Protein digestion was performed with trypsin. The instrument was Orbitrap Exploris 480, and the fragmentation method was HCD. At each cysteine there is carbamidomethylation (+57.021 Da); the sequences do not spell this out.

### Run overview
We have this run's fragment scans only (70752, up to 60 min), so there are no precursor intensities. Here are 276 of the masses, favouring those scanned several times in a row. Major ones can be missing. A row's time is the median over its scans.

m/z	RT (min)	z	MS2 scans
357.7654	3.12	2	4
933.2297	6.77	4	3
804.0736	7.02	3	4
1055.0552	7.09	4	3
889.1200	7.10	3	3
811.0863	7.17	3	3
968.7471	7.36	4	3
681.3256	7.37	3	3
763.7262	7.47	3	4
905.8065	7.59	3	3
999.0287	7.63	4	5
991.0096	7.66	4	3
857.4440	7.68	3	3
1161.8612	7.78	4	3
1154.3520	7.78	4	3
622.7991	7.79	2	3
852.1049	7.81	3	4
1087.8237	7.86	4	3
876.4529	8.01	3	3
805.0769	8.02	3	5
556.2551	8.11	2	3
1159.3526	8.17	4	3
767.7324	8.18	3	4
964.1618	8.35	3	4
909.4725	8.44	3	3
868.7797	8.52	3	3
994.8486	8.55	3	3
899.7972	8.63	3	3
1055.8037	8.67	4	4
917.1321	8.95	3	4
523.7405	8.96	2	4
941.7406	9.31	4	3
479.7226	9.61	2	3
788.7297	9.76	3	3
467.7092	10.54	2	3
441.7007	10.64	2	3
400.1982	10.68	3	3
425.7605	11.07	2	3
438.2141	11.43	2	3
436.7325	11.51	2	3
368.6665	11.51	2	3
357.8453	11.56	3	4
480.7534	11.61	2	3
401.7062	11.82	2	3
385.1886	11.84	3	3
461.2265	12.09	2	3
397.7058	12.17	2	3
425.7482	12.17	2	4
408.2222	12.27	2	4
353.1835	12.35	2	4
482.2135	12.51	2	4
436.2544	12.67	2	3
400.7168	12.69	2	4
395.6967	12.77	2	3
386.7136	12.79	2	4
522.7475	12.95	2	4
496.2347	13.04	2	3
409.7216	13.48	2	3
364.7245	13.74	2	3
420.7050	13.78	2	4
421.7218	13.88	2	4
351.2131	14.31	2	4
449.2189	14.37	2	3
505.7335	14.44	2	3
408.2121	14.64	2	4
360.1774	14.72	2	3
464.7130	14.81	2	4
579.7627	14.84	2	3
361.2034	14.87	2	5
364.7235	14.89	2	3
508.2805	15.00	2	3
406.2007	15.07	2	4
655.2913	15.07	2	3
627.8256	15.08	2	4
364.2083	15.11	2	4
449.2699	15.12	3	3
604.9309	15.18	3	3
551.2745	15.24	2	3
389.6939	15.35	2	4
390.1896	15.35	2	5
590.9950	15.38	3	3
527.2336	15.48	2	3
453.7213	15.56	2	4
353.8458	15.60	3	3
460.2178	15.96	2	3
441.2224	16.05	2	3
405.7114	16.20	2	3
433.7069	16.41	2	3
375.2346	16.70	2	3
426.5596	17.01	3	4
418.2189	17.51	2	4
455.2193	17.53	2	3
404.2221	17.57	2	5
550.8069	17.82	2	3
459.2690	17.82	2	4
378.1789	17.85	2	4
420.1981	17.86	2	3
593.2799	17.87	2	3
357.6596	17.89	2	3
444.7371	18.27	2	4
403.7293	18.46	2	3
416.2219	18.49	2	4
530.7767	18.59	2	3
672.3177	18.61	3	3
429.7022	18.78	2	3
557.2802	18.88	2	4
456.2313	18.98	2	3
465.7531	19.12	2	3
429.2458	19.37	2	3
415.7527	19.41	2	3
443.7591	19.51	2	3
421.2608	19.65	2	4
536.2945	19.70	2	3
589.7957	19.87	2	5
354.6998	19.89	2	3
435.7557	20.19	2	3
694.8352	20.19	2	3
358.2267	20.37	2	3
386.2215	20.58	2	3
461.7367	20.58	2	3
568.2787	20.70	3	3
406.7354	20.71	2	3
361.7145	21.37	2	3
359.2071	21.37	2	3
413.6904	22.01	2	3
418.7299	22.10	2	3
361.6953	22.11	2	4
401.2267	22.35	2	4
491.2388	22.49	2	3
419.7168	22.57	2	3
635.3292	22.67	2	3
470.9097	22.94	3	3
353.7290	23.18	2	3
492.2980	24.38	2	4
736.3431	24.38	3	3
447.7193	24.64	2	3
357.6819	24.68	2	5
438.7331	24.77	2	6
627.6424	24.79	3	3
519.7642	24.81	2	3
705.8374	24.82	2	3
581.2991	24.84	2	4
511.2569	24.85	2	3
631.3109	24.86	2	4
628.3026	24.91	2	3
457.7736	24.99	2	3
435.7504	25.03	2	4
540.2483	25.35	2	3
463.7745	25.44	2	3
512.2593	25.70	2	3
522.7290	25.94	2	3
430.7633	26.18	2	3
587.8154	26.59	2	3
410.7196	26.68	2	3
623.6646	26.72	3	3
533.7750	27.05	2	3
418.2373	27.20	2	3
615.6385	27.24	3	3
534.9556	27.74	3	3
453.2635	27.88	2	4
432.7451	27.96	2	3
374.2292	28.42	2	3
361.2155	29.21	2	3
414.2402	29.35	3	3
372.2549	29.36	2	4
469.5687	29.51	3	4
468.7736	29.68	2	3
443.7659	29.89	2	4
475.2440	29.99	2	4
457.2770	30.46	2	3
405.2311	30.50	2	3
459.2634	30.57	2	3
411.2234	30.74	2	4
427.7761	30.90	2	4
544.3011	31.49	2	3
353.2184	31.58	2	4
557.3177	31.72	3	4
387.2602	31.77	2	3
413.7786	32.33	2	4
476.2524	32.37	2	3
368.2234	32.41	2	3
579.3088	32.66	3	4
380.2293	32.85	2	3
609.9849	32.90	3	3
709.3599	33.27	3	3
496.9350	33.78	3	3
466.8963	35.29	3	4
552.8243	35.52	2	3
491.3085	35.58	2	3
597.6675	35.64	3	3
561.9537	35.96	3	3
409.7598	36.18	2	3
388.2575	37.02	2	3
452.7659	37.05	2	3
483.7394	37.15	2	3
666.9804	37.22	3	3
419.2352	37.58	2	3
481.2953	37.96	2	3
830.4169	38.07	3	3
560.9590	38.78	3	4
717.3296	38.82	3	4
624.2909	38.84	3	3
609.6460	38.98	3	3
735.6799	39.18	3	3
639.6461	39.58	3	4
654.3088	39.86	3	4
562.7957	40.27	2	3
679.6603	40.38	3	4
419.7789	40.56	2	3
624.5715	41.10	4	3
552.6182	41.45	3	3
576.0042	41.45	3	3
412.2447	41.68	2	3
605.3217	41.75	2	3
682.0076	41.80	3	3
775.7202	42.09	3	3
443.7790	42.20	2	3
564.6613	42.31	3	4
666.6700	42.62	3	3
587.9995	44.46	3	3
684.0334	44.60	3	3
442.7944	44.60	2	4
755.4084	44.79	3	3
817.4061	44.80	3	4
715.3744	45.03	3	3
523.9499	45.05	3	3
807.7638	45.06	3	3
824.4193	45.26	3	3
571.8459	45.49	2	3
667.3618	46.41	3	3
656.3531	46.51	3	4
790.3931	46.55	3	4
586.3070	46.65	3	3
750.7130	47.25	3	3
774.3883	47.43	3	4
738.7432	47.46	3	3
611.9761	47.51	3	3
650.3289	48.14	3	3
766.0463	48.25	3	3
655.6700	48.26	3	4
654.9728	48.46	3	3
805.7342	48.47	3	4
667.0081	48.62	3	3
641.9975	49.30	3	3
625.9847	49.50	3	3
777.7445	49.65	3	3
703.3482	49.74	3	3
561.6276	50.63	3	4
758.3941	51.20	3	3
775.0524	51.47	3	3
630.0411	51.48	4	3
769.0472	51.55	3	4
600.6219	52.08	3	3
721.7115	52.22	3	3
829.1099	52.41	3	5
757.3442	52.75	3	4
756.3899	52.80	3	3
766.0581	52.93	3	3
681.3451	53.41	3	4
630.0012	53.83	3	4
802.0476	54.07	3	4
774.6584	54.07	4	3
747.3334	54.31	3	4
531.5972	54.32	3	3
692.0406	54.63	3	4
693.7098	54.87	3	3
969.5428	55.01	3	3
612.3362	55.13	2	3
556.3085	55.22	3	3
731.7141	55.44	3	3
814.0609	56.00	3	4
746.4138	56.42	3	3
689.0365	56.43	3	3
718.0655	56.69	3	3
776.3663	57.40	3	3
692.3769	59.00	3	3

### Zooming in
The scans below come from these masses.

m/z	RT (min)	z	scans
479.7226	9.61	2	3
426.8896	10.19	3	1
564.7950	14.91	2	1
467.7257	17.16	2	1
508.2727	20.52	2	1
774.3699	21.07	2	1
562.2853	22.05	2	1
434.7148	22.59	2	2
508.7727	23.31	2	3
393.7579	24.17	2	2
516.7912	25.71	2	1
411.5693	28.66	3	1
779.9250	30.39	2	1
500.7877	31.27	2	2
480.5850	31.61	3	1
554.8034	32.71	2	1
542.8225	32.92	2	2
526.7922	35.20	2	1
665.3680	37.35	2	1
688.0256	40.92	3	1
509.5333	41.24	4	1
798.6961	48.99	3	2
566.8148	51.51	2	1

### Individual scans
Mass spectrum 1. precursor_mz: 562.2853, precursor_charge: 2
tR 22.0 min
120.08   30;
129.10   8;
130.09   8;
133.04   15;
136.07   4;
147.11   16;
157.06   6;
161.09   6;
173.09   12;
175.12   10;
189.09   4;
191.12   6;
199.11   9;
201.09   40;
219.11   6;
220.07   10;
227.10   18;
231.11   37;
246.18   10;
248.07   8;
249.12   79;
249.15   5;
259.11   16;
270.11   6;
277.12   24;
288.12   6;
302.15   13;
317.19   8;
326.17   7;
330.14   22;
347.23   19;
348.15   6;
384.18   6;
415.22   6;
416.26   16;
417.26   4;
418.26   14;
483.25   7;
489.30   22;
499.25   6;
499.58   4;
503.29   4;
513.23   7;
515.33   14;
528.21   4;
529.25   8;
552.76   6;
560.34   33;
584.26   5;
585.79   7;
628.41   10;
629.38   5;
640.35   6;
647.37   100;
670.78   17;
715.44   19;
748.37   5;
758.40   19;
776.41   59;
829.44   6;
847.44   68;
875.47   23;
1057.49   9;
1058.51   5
Sequence: EFAESAAATVK
Match probability: 99%
Peak annotations:
imm(F): 120.08
y1-H2O+: 129.10
y1-NH3+: 130.09
y1+: 147.11
int. AT: 173.09
int. FA-CO: 191.12
int. AE: 201.09
int. FA: 219.11
y2+: 246.18
a2+: 249.12
b2-H2O+: 259.11
int. AES-H2O: 270.11
b2+: 277.12
int. AES: 288.12
b3-H2O+: 330.14
y3+: 347.23
b3+: 348.15
y9-H2O++: 415.22
y4+: 418.26
y5+: 489.30
y6+: 560.34
y7+: 647.37
y8-H2O+: 758.40
y8+: 776.41
y9-H2O+: 829.44
y9+: 847.44

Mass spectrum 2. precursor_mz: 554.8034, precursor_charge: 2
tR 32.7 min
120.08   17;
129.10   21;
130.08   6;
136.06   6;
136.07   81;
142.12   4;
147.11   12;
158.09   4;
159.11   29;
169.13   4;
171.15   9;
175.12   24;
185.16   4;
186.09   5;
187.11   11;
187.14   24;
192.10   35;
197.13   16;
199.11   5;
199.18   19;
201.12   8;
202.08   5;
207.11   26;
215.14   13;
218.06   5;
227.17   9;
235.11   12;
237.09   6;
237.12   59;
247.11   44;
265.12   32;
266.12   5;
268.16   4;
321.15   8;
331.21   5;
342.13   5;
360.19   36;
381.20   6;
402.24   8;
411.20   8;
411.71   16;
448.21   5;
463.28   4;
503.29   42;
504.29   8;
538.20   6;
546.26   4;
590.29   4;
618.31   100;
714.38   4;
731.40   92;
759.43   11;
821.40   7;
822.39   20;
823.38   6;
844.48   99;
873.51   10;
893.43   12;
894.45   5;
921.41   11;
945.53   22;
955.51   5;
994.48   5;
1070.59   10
Sequence: YTLIDTAGVR
Match probability: 99%
Peak annotations:
imm(Y): 136.07
y1-NH3+: 158.09
y1+: 175.12
int. TL-CO: 187.14
int. TL-H2O: 197.13
int. LI-CO: 199.18
int. TL: 215.14
int. LI: 227.17
a2+: 237.12
b2-H2O+: 247.11
b2+: 265.12
y3+: 331.21
b3-H2O+: 360.19
y4+: 402.24
y5+: 503.29
y6+: 618.31
y7+: 731.40
y8+: 844.48
y9+: 945.53

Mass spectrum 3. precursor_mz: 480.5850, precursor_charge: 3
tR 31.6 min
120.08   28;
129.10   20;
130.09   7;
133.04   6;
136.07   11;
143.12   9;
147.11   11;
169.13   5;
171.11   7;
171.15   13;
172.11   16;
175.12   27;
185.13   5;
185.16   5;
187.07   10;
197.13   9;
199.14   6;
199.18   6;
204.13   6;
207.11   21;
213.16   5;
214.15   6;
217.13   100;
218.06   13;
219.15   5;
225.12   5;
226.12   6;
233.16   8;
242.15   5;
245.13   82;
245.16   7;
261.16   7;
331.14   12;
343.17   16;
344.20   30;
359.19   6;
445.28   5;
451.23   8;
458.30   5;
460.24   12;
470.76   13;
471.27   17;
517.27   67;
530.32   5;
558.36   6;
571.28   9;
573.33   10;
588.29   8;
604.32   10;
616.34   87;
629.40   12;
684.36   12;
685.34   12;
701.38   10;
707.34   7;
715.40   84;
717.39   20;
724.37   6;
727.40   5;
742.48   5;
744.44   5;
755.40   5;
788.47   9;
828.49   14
Sequence: DRLDALAPHFER
Match probability: 75%
Peak annotations:
imm(F): 120.08
y1+: 175.12
y3++: 226.12
y5++: 343.17
y3+: 451.23
b5+: 571.28
y4+: 588.29
b6+: 684.36
y5+: 685.34
a7+: 727.40
b7+: 755.40

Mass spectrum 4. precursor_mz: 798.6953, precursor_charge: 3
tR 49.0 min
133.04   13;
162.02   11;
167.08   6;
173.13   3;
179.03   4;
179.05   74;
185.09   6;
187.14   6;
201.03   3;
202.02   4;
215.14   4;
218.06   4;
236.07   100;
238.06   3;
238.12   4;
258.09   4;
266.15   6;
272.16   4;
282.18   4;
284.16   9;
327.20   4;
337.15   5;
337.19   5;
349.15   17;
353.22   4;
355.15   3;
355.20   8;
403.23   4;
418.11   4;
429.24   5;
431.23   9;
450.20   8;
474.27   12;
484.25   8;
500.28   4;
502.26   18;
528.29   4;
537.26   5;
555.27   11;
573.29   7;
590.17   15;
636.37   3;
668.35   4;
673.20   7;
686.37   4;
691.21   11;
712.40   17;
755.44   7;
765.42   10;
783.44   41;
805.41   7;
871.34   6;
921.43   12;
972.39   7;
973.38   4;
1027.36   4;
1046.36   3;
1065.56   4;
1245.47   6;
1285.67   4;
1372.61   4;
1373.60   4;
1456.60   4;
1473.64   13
Sequence: APSVFPLAPCCGDTPSSTVTLGC
Match probability: 90%
Peak annotations:
imm(C(cam)): 133.04
int. PS-H2O: 167.08
y1+: 179.05
int. PS: 185.09
int. TL-CO: 187.14
int. TL: 215.14
y2-H2O+: 218.06
y2+: 236.07
b3-H2O+: 238.12
int. PC: 258.09
int. PSV-H2O: 266.15
int. TLG: 272.16
int. PLA: 282.18
int. PSV: 284.16
b4-H2O+: 337.19
y3+: 349.15
int. PCC: 418.11
int. FPLA: 429.24
int. PSVF: 431.23
y4+: 450.20
a5+: 474.27
b5-H2O+: 484.25
b5+: 502.26
int. PCCGD: 590.17
int. PCCGDT: 691.21
b7+: 712.40
a8+: 755.44
b8-H2O+: 765.42
b8+: 783.44
y9+: 921.43
b14+: 1473.64

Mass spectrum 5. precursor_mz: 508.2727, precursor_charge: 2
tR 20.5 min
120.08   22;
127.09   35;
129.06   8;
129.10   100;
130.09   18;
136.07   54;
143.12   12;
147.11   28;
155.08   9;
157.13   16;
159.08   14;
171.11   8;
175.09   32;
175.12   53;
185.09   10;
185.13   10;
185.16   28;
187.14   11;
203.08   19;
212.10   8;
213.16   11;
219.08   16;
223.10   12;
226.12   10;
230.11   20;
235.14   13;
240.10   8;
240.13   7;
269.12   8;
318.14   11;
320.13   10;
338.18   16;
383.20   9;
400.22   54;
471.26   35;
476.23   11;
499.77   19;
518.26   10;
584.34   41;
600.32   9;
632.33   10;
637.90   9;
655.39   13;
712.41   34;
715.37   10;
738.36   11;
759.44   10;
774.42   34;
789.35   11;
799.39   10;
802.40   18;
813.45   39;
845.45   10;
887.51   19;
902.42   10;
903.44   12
Sequence: AMTGALAPAGR
Match probability: 99%
Peak annotations:
a2+: 175.09
y1+: 175.12
b2+: 203.08
int. TGA-H2O: 212.10
int. PAG: 226.12
int. TGA: 230.11
int. APA: 240.13
y4-NH3+: 383.20
y4+: 400.22
y5+: 471.26
y6+: 584.34
y7+: 655.39
y8+: 712.41
y9+: 813.45

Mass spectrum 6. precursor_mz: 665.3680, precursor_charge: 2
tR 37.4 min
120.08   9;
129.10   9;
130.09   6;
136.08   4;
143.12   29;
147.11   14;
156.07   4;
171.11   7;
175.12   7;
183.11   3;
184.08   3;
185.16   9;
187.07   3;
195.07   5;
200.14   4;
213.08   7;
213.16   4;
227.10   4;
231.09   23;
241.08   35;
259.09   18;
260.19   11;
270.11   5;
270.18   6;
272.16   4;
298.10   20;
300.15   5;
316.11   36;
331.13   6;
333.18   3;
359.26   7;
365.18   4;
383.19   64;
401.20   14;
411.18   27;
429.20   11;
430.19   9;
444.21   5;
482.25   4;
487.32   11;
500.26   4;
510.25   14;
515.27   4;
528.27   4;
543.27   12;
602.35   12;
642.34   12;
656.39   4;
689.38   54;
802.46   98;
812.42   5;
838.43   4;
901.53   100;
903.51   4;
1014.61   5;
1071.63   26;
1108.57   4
Sequence: EEGIVLSDQVLK
Match probability: 99%
Peak annotations:
y1-H2O+: 129.10
y1-NH3+: 130.09
int. GI-CO: 143.12
y1+: 147.11
int. GI: 171.11
int. IV-CO: 185.16
int. EG: 187.07
int. IV: 213.16
a2+: 231.09
b2-H2O+: 241.08
b2+: 259.09
y2+: 260.19
int. GIV: 270.18
b3-H2O+: 298.10
int. EGI: 300.15
b3+: 316.11
y3+: 359.26
a4+: 401.20
b4-H2O+: 411.18
b4+: 429.20
int. SDQV: 430.19
int. LSDQ: 444.21
y4+: 487.32
b5-H2O+: 510.25
b5+: 528.27
y5+: 602.35
y6+: 689.38
y7+: 802.46
y8+: 901.53
y9+: 1014.61
y10+: 1071.63

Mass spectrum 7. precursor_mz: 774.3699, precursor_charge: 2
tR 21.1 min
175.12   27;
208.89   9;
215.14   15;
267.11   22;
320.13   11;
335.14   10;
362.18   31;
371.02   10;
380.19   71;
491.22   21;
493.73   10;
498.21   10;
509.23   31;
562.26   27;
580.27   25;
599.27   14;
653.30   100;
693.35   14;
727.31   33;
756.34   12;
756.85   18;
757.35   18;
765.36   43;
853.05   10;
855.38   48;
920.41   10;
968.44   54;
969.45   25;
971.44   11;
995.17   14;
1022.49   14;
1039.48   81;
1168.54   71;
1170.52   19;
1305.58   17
Sequence: EIHEALQQTYCR
Match probability: 99%
Peak annotations:
y1+: 175.12
a2+: 215.14
int. HE: 267.11
y2+: 335.14
b3-H2O+: 362.18
b3+: 380.19
b4-H2O+: 491.22
y3+: 498.21
b4+: 509.23
b5-H2O+: 562.26
b5+: 580.27
y4+: 599.27
y10++: 653.30
b6+: 693.35
y5+: 727.31
parent-H2O++: 765.36
y6+: 855.38
y7+: 968.44
y8-NH3+: 1022.49
y8+: 1039.48
y9+: 1168.54
y10+: 1305.58

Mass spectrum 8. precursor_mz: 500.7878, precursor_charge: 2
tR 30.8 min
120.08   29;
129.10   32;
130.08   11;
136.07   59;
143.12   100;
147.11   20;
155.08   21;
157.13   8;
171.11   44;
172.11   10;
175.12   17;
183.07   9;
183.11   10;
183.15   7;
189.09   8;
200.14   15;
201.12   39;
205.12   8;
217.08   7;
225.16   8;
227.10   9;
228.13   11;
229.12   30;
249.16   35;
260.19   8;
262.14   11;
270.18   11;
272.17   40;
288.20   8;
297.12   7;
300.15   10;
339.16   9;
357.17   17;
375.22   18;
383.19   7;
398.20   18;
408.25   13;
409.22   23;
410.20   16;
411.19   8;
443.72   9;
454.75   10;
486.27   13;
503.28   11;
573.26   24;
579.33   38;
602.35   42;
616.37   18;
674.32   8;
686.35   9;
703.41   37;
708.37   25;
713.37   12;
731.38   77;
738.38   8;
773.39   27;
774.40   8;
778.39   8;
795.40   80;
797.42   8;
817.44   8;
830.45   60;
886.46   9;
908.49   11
Sequence: GLVEVQLDK
Match probability: 99%
Peak annotations:
y1-H2O+: 129.10
y1-NH3+: 130.08
a2+: 143.12
y1+: 147.11
b2+: 171.11
y2+: 262.14
b3+: 270.18
int. EVQ-H2O: 339.16
int. EVQ: 357.17
y3+: 375.22
y4+: 503.28
y5+: 602.35
y6-H2O+: 713.37
y6+: 731.38
y7+: 830.45
Probably co-isolated: QADLYISEGLHPR, charge 3, m/z 500.26; its peaks: y1+ 175.12, y2+ 272.17, y3+ 409.22, y5+ 579.33, y6+ 708.37, y7+ 795.40, y8+ 908.49

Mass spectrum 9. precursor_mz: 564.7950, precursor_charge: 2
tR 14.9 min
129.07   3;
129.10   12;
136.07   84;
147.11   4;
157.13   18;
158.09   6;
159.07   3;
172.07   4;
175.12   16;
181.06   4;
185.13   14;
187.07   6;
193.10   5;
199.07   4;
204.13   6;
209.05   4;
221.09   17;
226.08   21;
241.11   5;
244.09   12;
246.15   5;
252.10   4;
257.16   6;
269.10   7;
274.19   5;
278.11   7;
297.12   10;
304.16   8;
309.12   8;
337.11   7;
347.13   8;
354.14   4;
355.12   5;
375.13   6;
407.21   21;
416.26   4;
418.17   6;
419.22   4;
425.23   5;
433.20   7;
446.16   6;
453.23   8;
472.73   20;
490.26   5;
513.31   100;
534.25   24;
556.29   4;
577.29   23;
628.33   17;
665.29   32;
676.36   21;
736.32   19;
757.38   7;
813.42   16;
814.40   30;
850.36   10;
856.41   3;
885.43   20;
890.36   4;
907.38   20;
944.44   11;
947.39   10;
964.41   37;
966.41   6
Sequence: AIMHVSAGGTGK
Match probability: 99%
Peak annotations:
y1-H2O+: 129.10
y1+: 147.11
a2+: 157.13
b2+: 185.13
y2+: 204.13
y9++: 407.21
y5+: 419.22
a4+: 425.23
b4+: 453.23
y10++: 472.73
y6+: 490.26
y7+: 577.29
y8+: 676.36
y9+: 813.42
y10+: 944.44
Probably co-isolated: YGGNAMTEER, charge 2, m/z 564.24; its peaks: y1+ 175.12, b2+ 221.09, b3+ 278.11, y2+ 304.16, y3+ 433.20, y4+ 534.25, y5+ 665.29, y6+ 736.32, y7+ 850.36, y8+ 907.38, y9+ 964.41

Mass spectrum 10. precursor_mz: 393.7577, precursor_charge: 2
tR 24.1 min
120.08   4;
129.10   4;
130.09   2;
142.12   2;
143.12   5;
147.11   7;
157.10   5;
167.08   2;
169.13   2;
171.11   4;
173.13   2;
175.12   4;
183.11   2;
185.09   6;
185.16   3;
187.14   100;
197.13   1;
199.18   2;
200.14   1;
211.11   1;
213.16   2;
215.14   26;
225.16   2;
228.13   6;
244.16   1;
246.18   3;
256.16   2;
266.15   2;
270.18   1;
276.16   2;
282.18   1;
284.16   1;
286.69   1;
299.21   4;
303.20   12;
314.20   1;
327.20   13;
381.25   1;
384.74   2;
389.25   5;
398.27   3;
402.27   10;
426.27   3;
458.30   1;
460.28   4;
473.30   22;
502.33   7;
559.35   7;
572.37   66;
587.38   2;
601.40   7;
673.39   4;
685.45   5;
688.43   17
Sequence: TLVAVGVK
Match probability: 99%
Peak annotations:
y1-H2O+: 129.10
y1-NH3+: 130.09
int. VA-CO: 143.12
y1+: 147.11
int. VG: 157.10
int. VA: 171.11
int. LV-CO: 185.16
a2+: 187.14
b2-H2O+: 197.13
int. LV: 213.16
b2+: 215.14
int. AVG: 228.13
y2+: 246.18
int. VGV: 256.16
int. VAV: 270.18
y6++: 286.69
y3+: 303.20
b3+: 314.20
int. VAVG: 327.20
y4+: 402.27
y5+: 473.30
y6+: 572.37
y7+: 685.45

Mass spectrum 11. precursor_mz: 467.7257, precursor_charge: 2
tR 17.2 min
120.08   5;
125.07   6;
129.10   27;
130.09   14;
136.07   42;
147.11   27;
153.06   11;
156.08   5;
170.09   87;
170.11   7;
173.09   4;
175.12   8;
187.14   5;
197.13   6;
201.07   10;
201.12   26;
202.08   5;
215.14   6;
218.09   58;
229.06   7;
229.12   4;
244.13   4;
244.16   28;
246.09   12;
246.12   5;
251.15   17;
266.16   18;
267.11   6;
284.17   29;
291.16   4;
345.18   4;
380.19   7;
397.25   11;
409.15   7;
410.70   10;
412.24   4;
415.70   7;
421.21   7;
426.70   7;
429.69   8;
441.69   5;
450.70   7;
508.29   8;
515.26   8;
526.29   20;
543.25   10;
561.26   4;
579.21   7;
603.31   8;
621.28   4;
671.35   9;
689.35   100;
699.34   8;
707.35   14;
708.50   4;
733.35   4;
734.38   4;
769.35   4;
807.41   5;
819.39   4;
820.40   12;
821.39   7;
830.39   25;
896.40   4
Sequence: NMYELHK
Match probability: 99%
Peak annotations:
y1-H2O+: 129.10
y1-NH3+: 130.09
imm(Y): 136.07
y1+: 147.11
a2+: 218.09
b2-NH3+: 229.06
b2+: 246.09
int. LH: 251.15
y2-H2O+: 266.16
y2+: 284.17
y5++: 345.18
int. ELH: 380.19
y3+: 397.25
b3+: 409.15
y6++: 410.70
y4-H2O+: 508.29
y4+: 526.29
int. YELH: 543.25
y5-H2O+: 671.35
y5+: 689.35
y6+: 820.40

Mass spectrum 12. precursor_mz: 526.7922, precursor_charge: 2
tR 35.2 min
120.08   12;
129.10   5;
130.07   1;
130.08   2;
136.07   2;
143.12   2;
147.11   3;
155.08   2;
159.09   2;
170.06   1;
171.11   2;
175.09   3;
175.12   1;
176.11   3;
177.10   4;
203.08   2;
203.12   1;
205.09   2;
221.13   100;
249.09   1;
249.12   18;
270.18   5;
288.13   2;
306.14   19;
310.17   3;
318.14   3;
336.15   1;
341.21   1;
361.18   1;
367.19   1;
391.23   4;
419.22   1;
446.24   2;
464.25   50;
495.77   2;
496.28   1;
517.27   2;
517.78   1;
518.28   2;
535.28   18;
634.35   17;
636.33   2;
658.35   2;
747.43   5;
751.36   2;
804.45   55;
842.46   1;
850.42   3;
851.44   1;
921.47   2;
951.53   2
Sequence: TFGLVAPGYK
Match probability: 99%
Peak annotations:
imm(F): 120.08
y1-H2O+: 129.10
y1-NH3+: 130.08
imm(Y): 136.07
int. GL-CO: 143.12
y1+: 147.11
int. PG: 155.08
int. GL: 171.11
int. FG-CO: 177.10
int. FG: 205.09
a2+: 221.13
b2+: 249.12
int. GLV: 270.18
b3-H2O+: 288.13
b3+: 306.14
y2+: 310.17
int. PGY: 318.14
int. GLVA: 341.21
y3+: 367.19
a4+: 391.23
b4+: 419.22
y4-H2O+: 446.24
y4+: 464.25
parent-H2O++: 517.78
y5+: 535.28
y6+: 634.35
y7+: 747.43
y8+: 804.45

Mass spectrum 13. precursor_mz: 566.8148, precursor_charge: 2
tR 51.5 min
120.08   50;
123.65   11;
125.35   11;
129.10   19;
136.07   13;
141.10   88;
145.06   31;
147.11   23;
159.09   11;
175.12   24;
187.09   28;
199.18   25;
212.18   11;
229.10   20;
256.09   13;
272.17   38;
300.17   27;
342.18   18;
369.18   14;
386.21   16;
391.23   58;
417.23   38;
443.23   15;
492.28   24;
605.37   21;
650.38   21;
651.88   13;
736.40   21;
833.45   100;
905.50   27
Sequence: LWPMITPFK
Match probability: 99%
Peak annotations:
imm(F): 120.08
y1-H2O+: 129.10
y1+: 147.11
imm(W): 159.09
int. PM: 229.10
a2+: 272.17
b2+: 300.17
int. PMI: 342.18
y3+: 391.23
y7++: 417.23
int. PMIT: 443.23
y4+: 492.28
y5+: 605.37
y6+: 736.40
y7+: 833.45

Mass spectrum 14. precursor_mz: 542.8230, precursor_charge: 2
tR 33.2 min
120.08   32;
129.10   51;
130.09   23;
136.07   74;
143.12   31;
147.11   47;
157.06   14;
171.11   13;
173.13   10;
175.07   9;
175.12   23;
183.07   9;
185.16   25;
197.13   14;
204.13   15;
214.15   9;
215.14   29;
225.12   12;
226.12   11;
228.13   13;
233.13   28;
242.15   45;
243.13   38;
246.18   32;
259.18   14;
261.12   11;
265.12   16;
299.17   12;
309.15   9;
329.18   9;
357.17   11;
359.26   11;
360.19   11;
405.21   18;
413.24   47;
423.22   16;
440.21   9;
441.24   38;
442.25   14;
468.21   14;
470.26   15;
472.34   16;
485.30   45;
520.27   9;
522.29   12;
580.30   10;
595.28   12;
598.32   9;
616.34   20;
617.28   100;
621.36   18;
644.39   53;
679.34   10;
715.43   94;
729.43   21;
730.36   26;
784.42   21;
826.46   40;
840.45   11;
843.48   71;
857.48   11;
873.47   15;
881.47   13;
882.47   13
Sequence: AGIQAGDLIVK
Match probability: 99%
Peak annotations:
y1-H2O+: 129.10
y1-NH3+: 130.09
y1+: 147.11
a3+: 214.15
b3+: 242.15
y2+: 246.18
int. GIQ: 299.17
int. AGDL: 357.17
y3+: 359.26
y8-H2O++: 413.24
b5+: 441.24
y4+: 472.34
b7-H2O+: 595.28
y6+: 644.39
y7+: 715.43
y8-NH3+: 826.46
y8+: 843.48

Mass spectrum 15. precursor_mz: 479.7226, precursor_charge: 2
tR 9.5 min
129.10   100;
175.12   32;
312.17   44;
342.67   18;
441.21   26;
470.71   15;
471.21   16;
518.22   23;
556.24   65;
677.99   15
Sequence: [-17.0265]-QYKDEHR
Match probability: 99%
Peak annotations:
y1+: 175.12
y2+: 312.17
y5++: 342.67
y3+: 441.21
parent-H2O++: 470.71
parent-H2O++ M+1: 471.21
b4+: 518.22
y4+: 556.24

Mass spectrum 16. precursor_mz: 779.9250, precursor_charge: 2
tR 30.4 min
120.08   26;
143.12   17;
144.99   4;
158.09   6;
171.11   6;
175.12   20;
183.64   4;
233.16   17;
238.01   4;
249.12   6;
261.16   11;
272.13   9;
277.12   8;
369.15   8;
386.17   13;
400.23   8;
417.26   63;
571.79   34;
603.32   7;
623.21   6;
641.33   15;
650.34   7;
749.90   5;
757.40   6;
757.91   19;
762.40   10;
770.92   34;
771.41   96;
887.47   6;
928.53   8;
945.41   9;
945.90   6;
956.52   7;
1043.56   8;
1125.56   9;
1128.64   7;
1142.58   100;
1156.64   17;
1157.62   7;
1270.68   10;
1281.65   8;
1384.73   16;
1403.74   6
Sequence: FLRPGTGNISINNR
Match probability: 99%
Peak annotations:
imm(F): 120.08
y1-NH3+: 158.09
y1+: 175.12
a2+: 233.16
b2+: 261.16
y2-NH3+: 272.13
y3-NH3+: 386.17
b3-NH3+: 400.23
b3+: 417.26
y11++: 571.79
y5+: 603.32
y12-NH3++: 641.33
parent-H2O++: 770.92
parent-NH3++: 771.41
a9+: 928.53
b9+: 956.52
b10+: 1043.56
y11-NH3+: 1125.56
a11+: 1128.64
y11+: 1142.58
b11+: 1156.64
b12+: 1270.68
y12-NH3+: 1281.65
b13+: 1384.73

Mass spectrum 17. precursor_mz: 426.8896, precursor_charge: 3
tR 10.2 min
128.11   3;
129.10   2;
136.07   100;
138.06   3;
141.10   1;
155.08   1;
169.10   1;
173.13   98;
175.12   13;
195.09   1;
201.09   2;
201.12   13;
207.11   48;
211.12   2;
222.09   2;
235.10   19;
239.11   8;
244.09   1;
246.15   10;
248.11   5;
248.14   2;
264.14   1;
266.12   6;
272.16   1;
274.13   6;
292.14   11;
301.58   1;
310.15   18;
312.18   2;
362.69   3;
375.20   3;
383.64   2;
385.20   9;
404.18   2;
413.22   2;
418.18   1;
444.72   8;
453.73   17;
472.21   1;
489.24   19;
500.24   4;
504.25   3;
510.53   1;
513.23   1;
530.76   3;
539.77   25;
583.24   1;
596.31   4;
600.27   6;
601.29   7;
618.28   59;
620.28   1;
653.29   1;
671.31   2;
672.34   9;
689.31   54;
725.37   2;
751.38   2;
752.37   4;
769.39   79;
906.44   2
Sequence: SLATHPASTTHR
Match probability: 99%
Peak annotations:
int. PA-CO: 141.10
int. PA: 169.10
a2+: 173.13
y1+: 175.12
b2+: 201.12
int. TH-CO: 211.12
int. TH: 239.11
int. ATH-H2O: 292.14
int. ATH: 310.15
y2+: 312.18
y7++: 385.20
y3+: 413.22
y8-H2O++: 444.72
y8++: 453.73
y9++: 504.25
y10-H2O++: 530.76
y10++: 539.77
y11++: 596.31
y6+: 672.34
y7-H2O+: 751.38
y7-NH3+: 752.37
y7+: 769.39
y8+: 906.44

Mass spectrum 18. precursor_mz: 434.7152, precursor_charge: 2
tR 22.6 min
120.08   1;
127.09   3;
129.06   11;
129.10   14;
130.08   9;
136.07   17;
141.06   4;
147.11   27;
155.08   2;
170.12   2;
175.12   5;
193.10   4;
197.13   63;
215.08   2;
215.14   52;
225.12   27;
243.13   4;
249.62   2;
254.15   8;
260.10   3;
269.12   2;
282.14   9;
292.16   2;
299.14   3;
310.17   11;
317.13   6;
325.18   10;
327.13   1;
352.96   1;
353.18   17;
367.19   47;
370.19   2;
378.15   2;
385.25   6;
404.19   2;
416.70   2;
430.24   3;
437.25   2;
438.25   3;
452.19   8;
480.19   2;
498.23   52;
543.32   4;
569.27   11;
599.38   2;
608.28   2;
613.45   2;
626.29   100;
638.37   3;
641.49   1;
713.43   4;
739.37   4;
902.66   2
Sequence: ELGAMGYK
Match probability: 99%
Peak annotations:
int. GA: 129.06
y1-H2O+: 129.10
y1-NH3+: 130.08
imm(Y): 136.07
y1+: 147.11
a2+: 215.14
b2-H2O+: 225.12
b2+: 243.13
y4++: 249.62
int. GAM: 260.10
b3-H2O+: 282.14
y2-H2O+: 292.16
y2+: 310.17
int. GAMG: 317.13
b4-H2O+: 353.18
y3+: 367.19
y7++: 370.19
y4+: 498.23
y5+: 569.27
y6+: 626.29
y7+: 739.37

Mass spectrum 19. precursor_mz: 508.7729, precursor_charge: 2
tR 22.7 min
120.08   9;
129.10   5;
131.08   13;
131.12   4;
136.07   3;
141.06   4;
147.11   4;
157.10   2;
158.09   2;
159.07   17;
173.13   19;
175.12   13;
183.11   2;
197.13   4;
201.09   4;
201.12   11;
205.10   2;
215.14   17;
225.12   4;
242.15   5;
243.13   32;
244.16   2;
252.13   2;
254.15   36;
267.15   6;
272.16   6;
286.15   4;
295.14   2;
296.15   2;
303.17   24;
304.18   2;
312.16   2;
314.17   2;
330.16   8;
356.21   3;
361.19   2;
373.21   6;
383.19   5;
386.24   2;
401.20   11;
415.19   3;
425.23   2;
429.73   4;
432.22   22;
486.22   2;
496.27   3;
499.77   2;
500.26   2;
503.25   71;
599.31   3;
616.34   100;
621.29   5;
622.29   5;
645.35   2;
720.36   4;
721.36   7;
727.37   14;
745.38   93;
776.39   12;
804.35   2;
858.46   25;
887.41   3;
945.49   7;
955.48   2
Sequence: ASLELAEQR
Match probability: 99%
Peak annotations:
a2+: 131.08
b2-H2O+: 141.06
y1-NH3+: 158.09
b2+: 159.07
int. SL-CO: 173.13
y1+: 175.12
int. SL-H2O: 183.11
int. AE: 201.09
int. SL: 201.12
int. LE-CO: 215.14
int. LE-H2O: 225.12
int. LE: 243.13
a3+: 244.16
y4++: 252.13
b3-H2O+: 254.15
b3+: 272.16
y2-NH3+: 286.15
y2+: 303.17
int. SLE-H2O: 312.16
int. ELA: 314.17
int. SLE: 330.16
int. LEL: 356.21
a4+: 373.21
b4-H2O+: 383.19
b4+: 401.20
y3-NH3+: 415.19
y7++: 429.73
y3+: 432.22
b5-H2O+: 496.27
y4+: 503.25
y5-NH3+: 599.31
y5+: 616.34
y6-H2O+: 727.37
y6+: 745.38
y7+: 858.46
y8+: 945.49

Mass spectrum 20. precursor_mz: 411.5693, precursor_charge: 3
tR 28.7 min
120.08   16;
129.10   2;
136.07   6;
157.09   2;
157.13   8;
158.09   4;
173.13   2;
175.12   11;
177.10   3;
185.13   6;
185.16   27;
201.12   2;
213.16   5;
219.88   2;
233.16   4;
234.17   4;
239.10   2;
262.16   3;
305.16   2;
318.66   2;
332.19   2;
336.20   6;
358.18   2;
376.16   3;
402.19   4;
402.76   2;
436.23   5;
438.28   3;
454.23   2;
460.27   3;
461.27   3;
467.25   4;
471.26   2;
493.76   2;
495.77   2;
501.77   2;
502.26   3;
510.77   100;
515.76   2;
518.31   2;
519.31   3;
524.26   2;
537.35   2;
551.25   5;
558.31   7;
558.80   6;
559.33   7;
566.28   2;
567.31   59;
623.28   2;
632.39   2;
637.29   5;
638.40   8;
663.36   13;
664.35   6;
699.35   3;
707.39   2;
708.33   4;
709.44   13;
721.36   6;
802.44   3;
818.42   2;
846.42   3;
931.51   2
Sequence: VLSNRPIMFR
Match probability: 90%
Peak annotations:
imm(F): 120.08
y1-NH3+: 158.09
int. LS-CO: 173.13
y1+: 175.12
a2+: 185.16
int. LS: 201.12
b2+: 213.16
y2-NH3+: 305.16
y5++: 332.19
int. SNR: 358.18
y7++: 467.25
y8-NH3++: 502.26
y8++: 510.77
y9-H2O++: 558.31
y9-NH3++: 558.80
y9++: 567.31
y5+: 663.36
y6-NH3+: 802.44

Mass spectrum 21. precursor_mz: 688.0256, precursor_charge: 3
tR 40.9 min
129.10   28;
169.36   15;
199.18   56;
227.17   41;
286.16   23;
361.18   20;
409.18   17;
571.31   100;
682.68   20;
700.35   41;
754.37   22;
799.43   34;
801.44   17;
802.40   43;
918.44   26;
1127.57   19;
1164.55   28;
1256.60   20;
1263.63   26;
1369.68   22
Sequence: LLMTPHIEGGDVVEPLGER
Match probability: 99%
Peak annotations:
a2+: 199.18
b2+: 227.17
y5++: 286.16
y3+: 361.18
y5+: 571.31
y6+: 700.35
y7+: 799.43
y15++: 802.40
y17++: 918.44
b11+: 1164.55
y12+: 1256.60
b12+: 1263.63
y13+: 1369.68

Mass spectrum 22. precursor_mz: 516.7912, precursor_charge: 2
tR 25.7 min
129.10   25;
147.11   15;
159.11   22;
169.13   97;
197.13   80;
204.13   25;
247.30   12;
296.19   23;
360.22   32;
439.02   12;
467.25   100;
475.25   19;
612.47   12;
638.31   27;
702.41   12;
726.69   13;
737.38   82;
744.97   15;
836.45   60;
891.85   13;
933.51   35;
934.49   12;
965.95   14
Sequence: VPVVYDGVGK
Match probability: 99%
Peak annotations:
y1-H2O+: 129.10
y1+: 147.11
a2+: 169.13
b2+: 197.13
y2+: 204.13
b3+: 296.19
y4+: 360.22
y9++: 467.25
y5+: 475.25
y6+: 638.31
y7+: 737.38
y8+: 836.45
y9+: 933.51

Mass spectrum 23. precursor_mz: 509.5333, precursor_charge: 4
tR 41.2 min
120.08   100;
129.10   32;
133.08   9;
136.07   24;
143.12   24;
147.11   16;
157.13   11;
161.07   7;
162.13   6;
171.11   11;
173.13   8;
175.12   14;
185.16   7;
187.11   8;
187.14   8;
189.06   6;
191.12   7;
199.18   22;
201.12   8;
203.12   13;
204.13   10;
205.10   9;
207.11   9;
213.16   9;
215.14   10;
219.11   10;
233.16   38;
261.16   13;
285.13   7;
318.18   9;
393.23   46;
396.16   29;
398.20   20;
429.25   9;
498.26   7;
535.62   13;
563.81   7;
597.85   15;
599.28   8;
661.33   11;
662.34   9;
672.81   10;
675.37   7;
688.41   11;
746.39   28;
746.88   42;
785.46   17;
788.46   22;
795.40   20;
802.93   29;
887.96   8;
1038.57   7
Sequence: LFGLIGIHFGGKPVEHEGK
Match probability: 99%
Peak annotations:
imm(F): 120.08
y1-H2O+: 129.10
y1+: 147.11
y2-NH3+: 187.11
y2+: 204.13
a2+: 233.16
b2+: 261.16
b3+: 318.18
y7++: 398.20
y15+++: 535.62
y5+: 599.28
y12++: 661.33
y14++: 746.39
y7+: 795.40
y15++: 802.93

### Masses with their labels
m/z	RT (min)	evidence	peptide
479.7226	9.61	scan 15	[-17.0265]-QYKDEHR
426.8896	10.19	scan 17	SLATHPASTTHR
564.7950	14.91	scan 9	AIMHVSAGGTGK
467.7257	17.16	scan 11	NMYELHK
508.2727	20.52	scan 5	AMTGALAPAGR
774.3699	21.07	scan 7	EIHEALQQTYCR
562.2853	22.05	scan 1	EFAESAAATVK
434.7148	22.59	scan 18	ELGAMGYK
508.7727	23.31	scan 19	ASLELAEQR
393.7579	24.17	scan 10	TLVAVGVK
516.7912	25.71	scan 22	VPVVYDGVGK
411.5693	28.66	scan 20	VLSNRPIMFR
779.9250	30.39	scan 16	FLRPGTGNISINNR
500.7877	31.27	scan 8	GLVEVQLDK
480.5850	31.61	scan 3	DRLDALAPHFER (uncertain)
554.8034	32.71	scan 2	YTLIDTAGVR
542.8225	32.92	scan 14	AGIQAGDLIVK
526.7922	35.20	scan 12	TFGLVAPGYK
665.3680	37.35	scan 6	EEGIVLSDQVLK
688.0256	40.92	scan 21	LLMTPHIEGGDVVEPLGER
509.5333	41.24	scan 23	LFGLIGIHFGGKPVEHEGK
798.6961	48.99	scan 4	APSVFPLAPCCGDTPSSTVTLGC
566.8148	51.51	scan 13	LWPMITPFK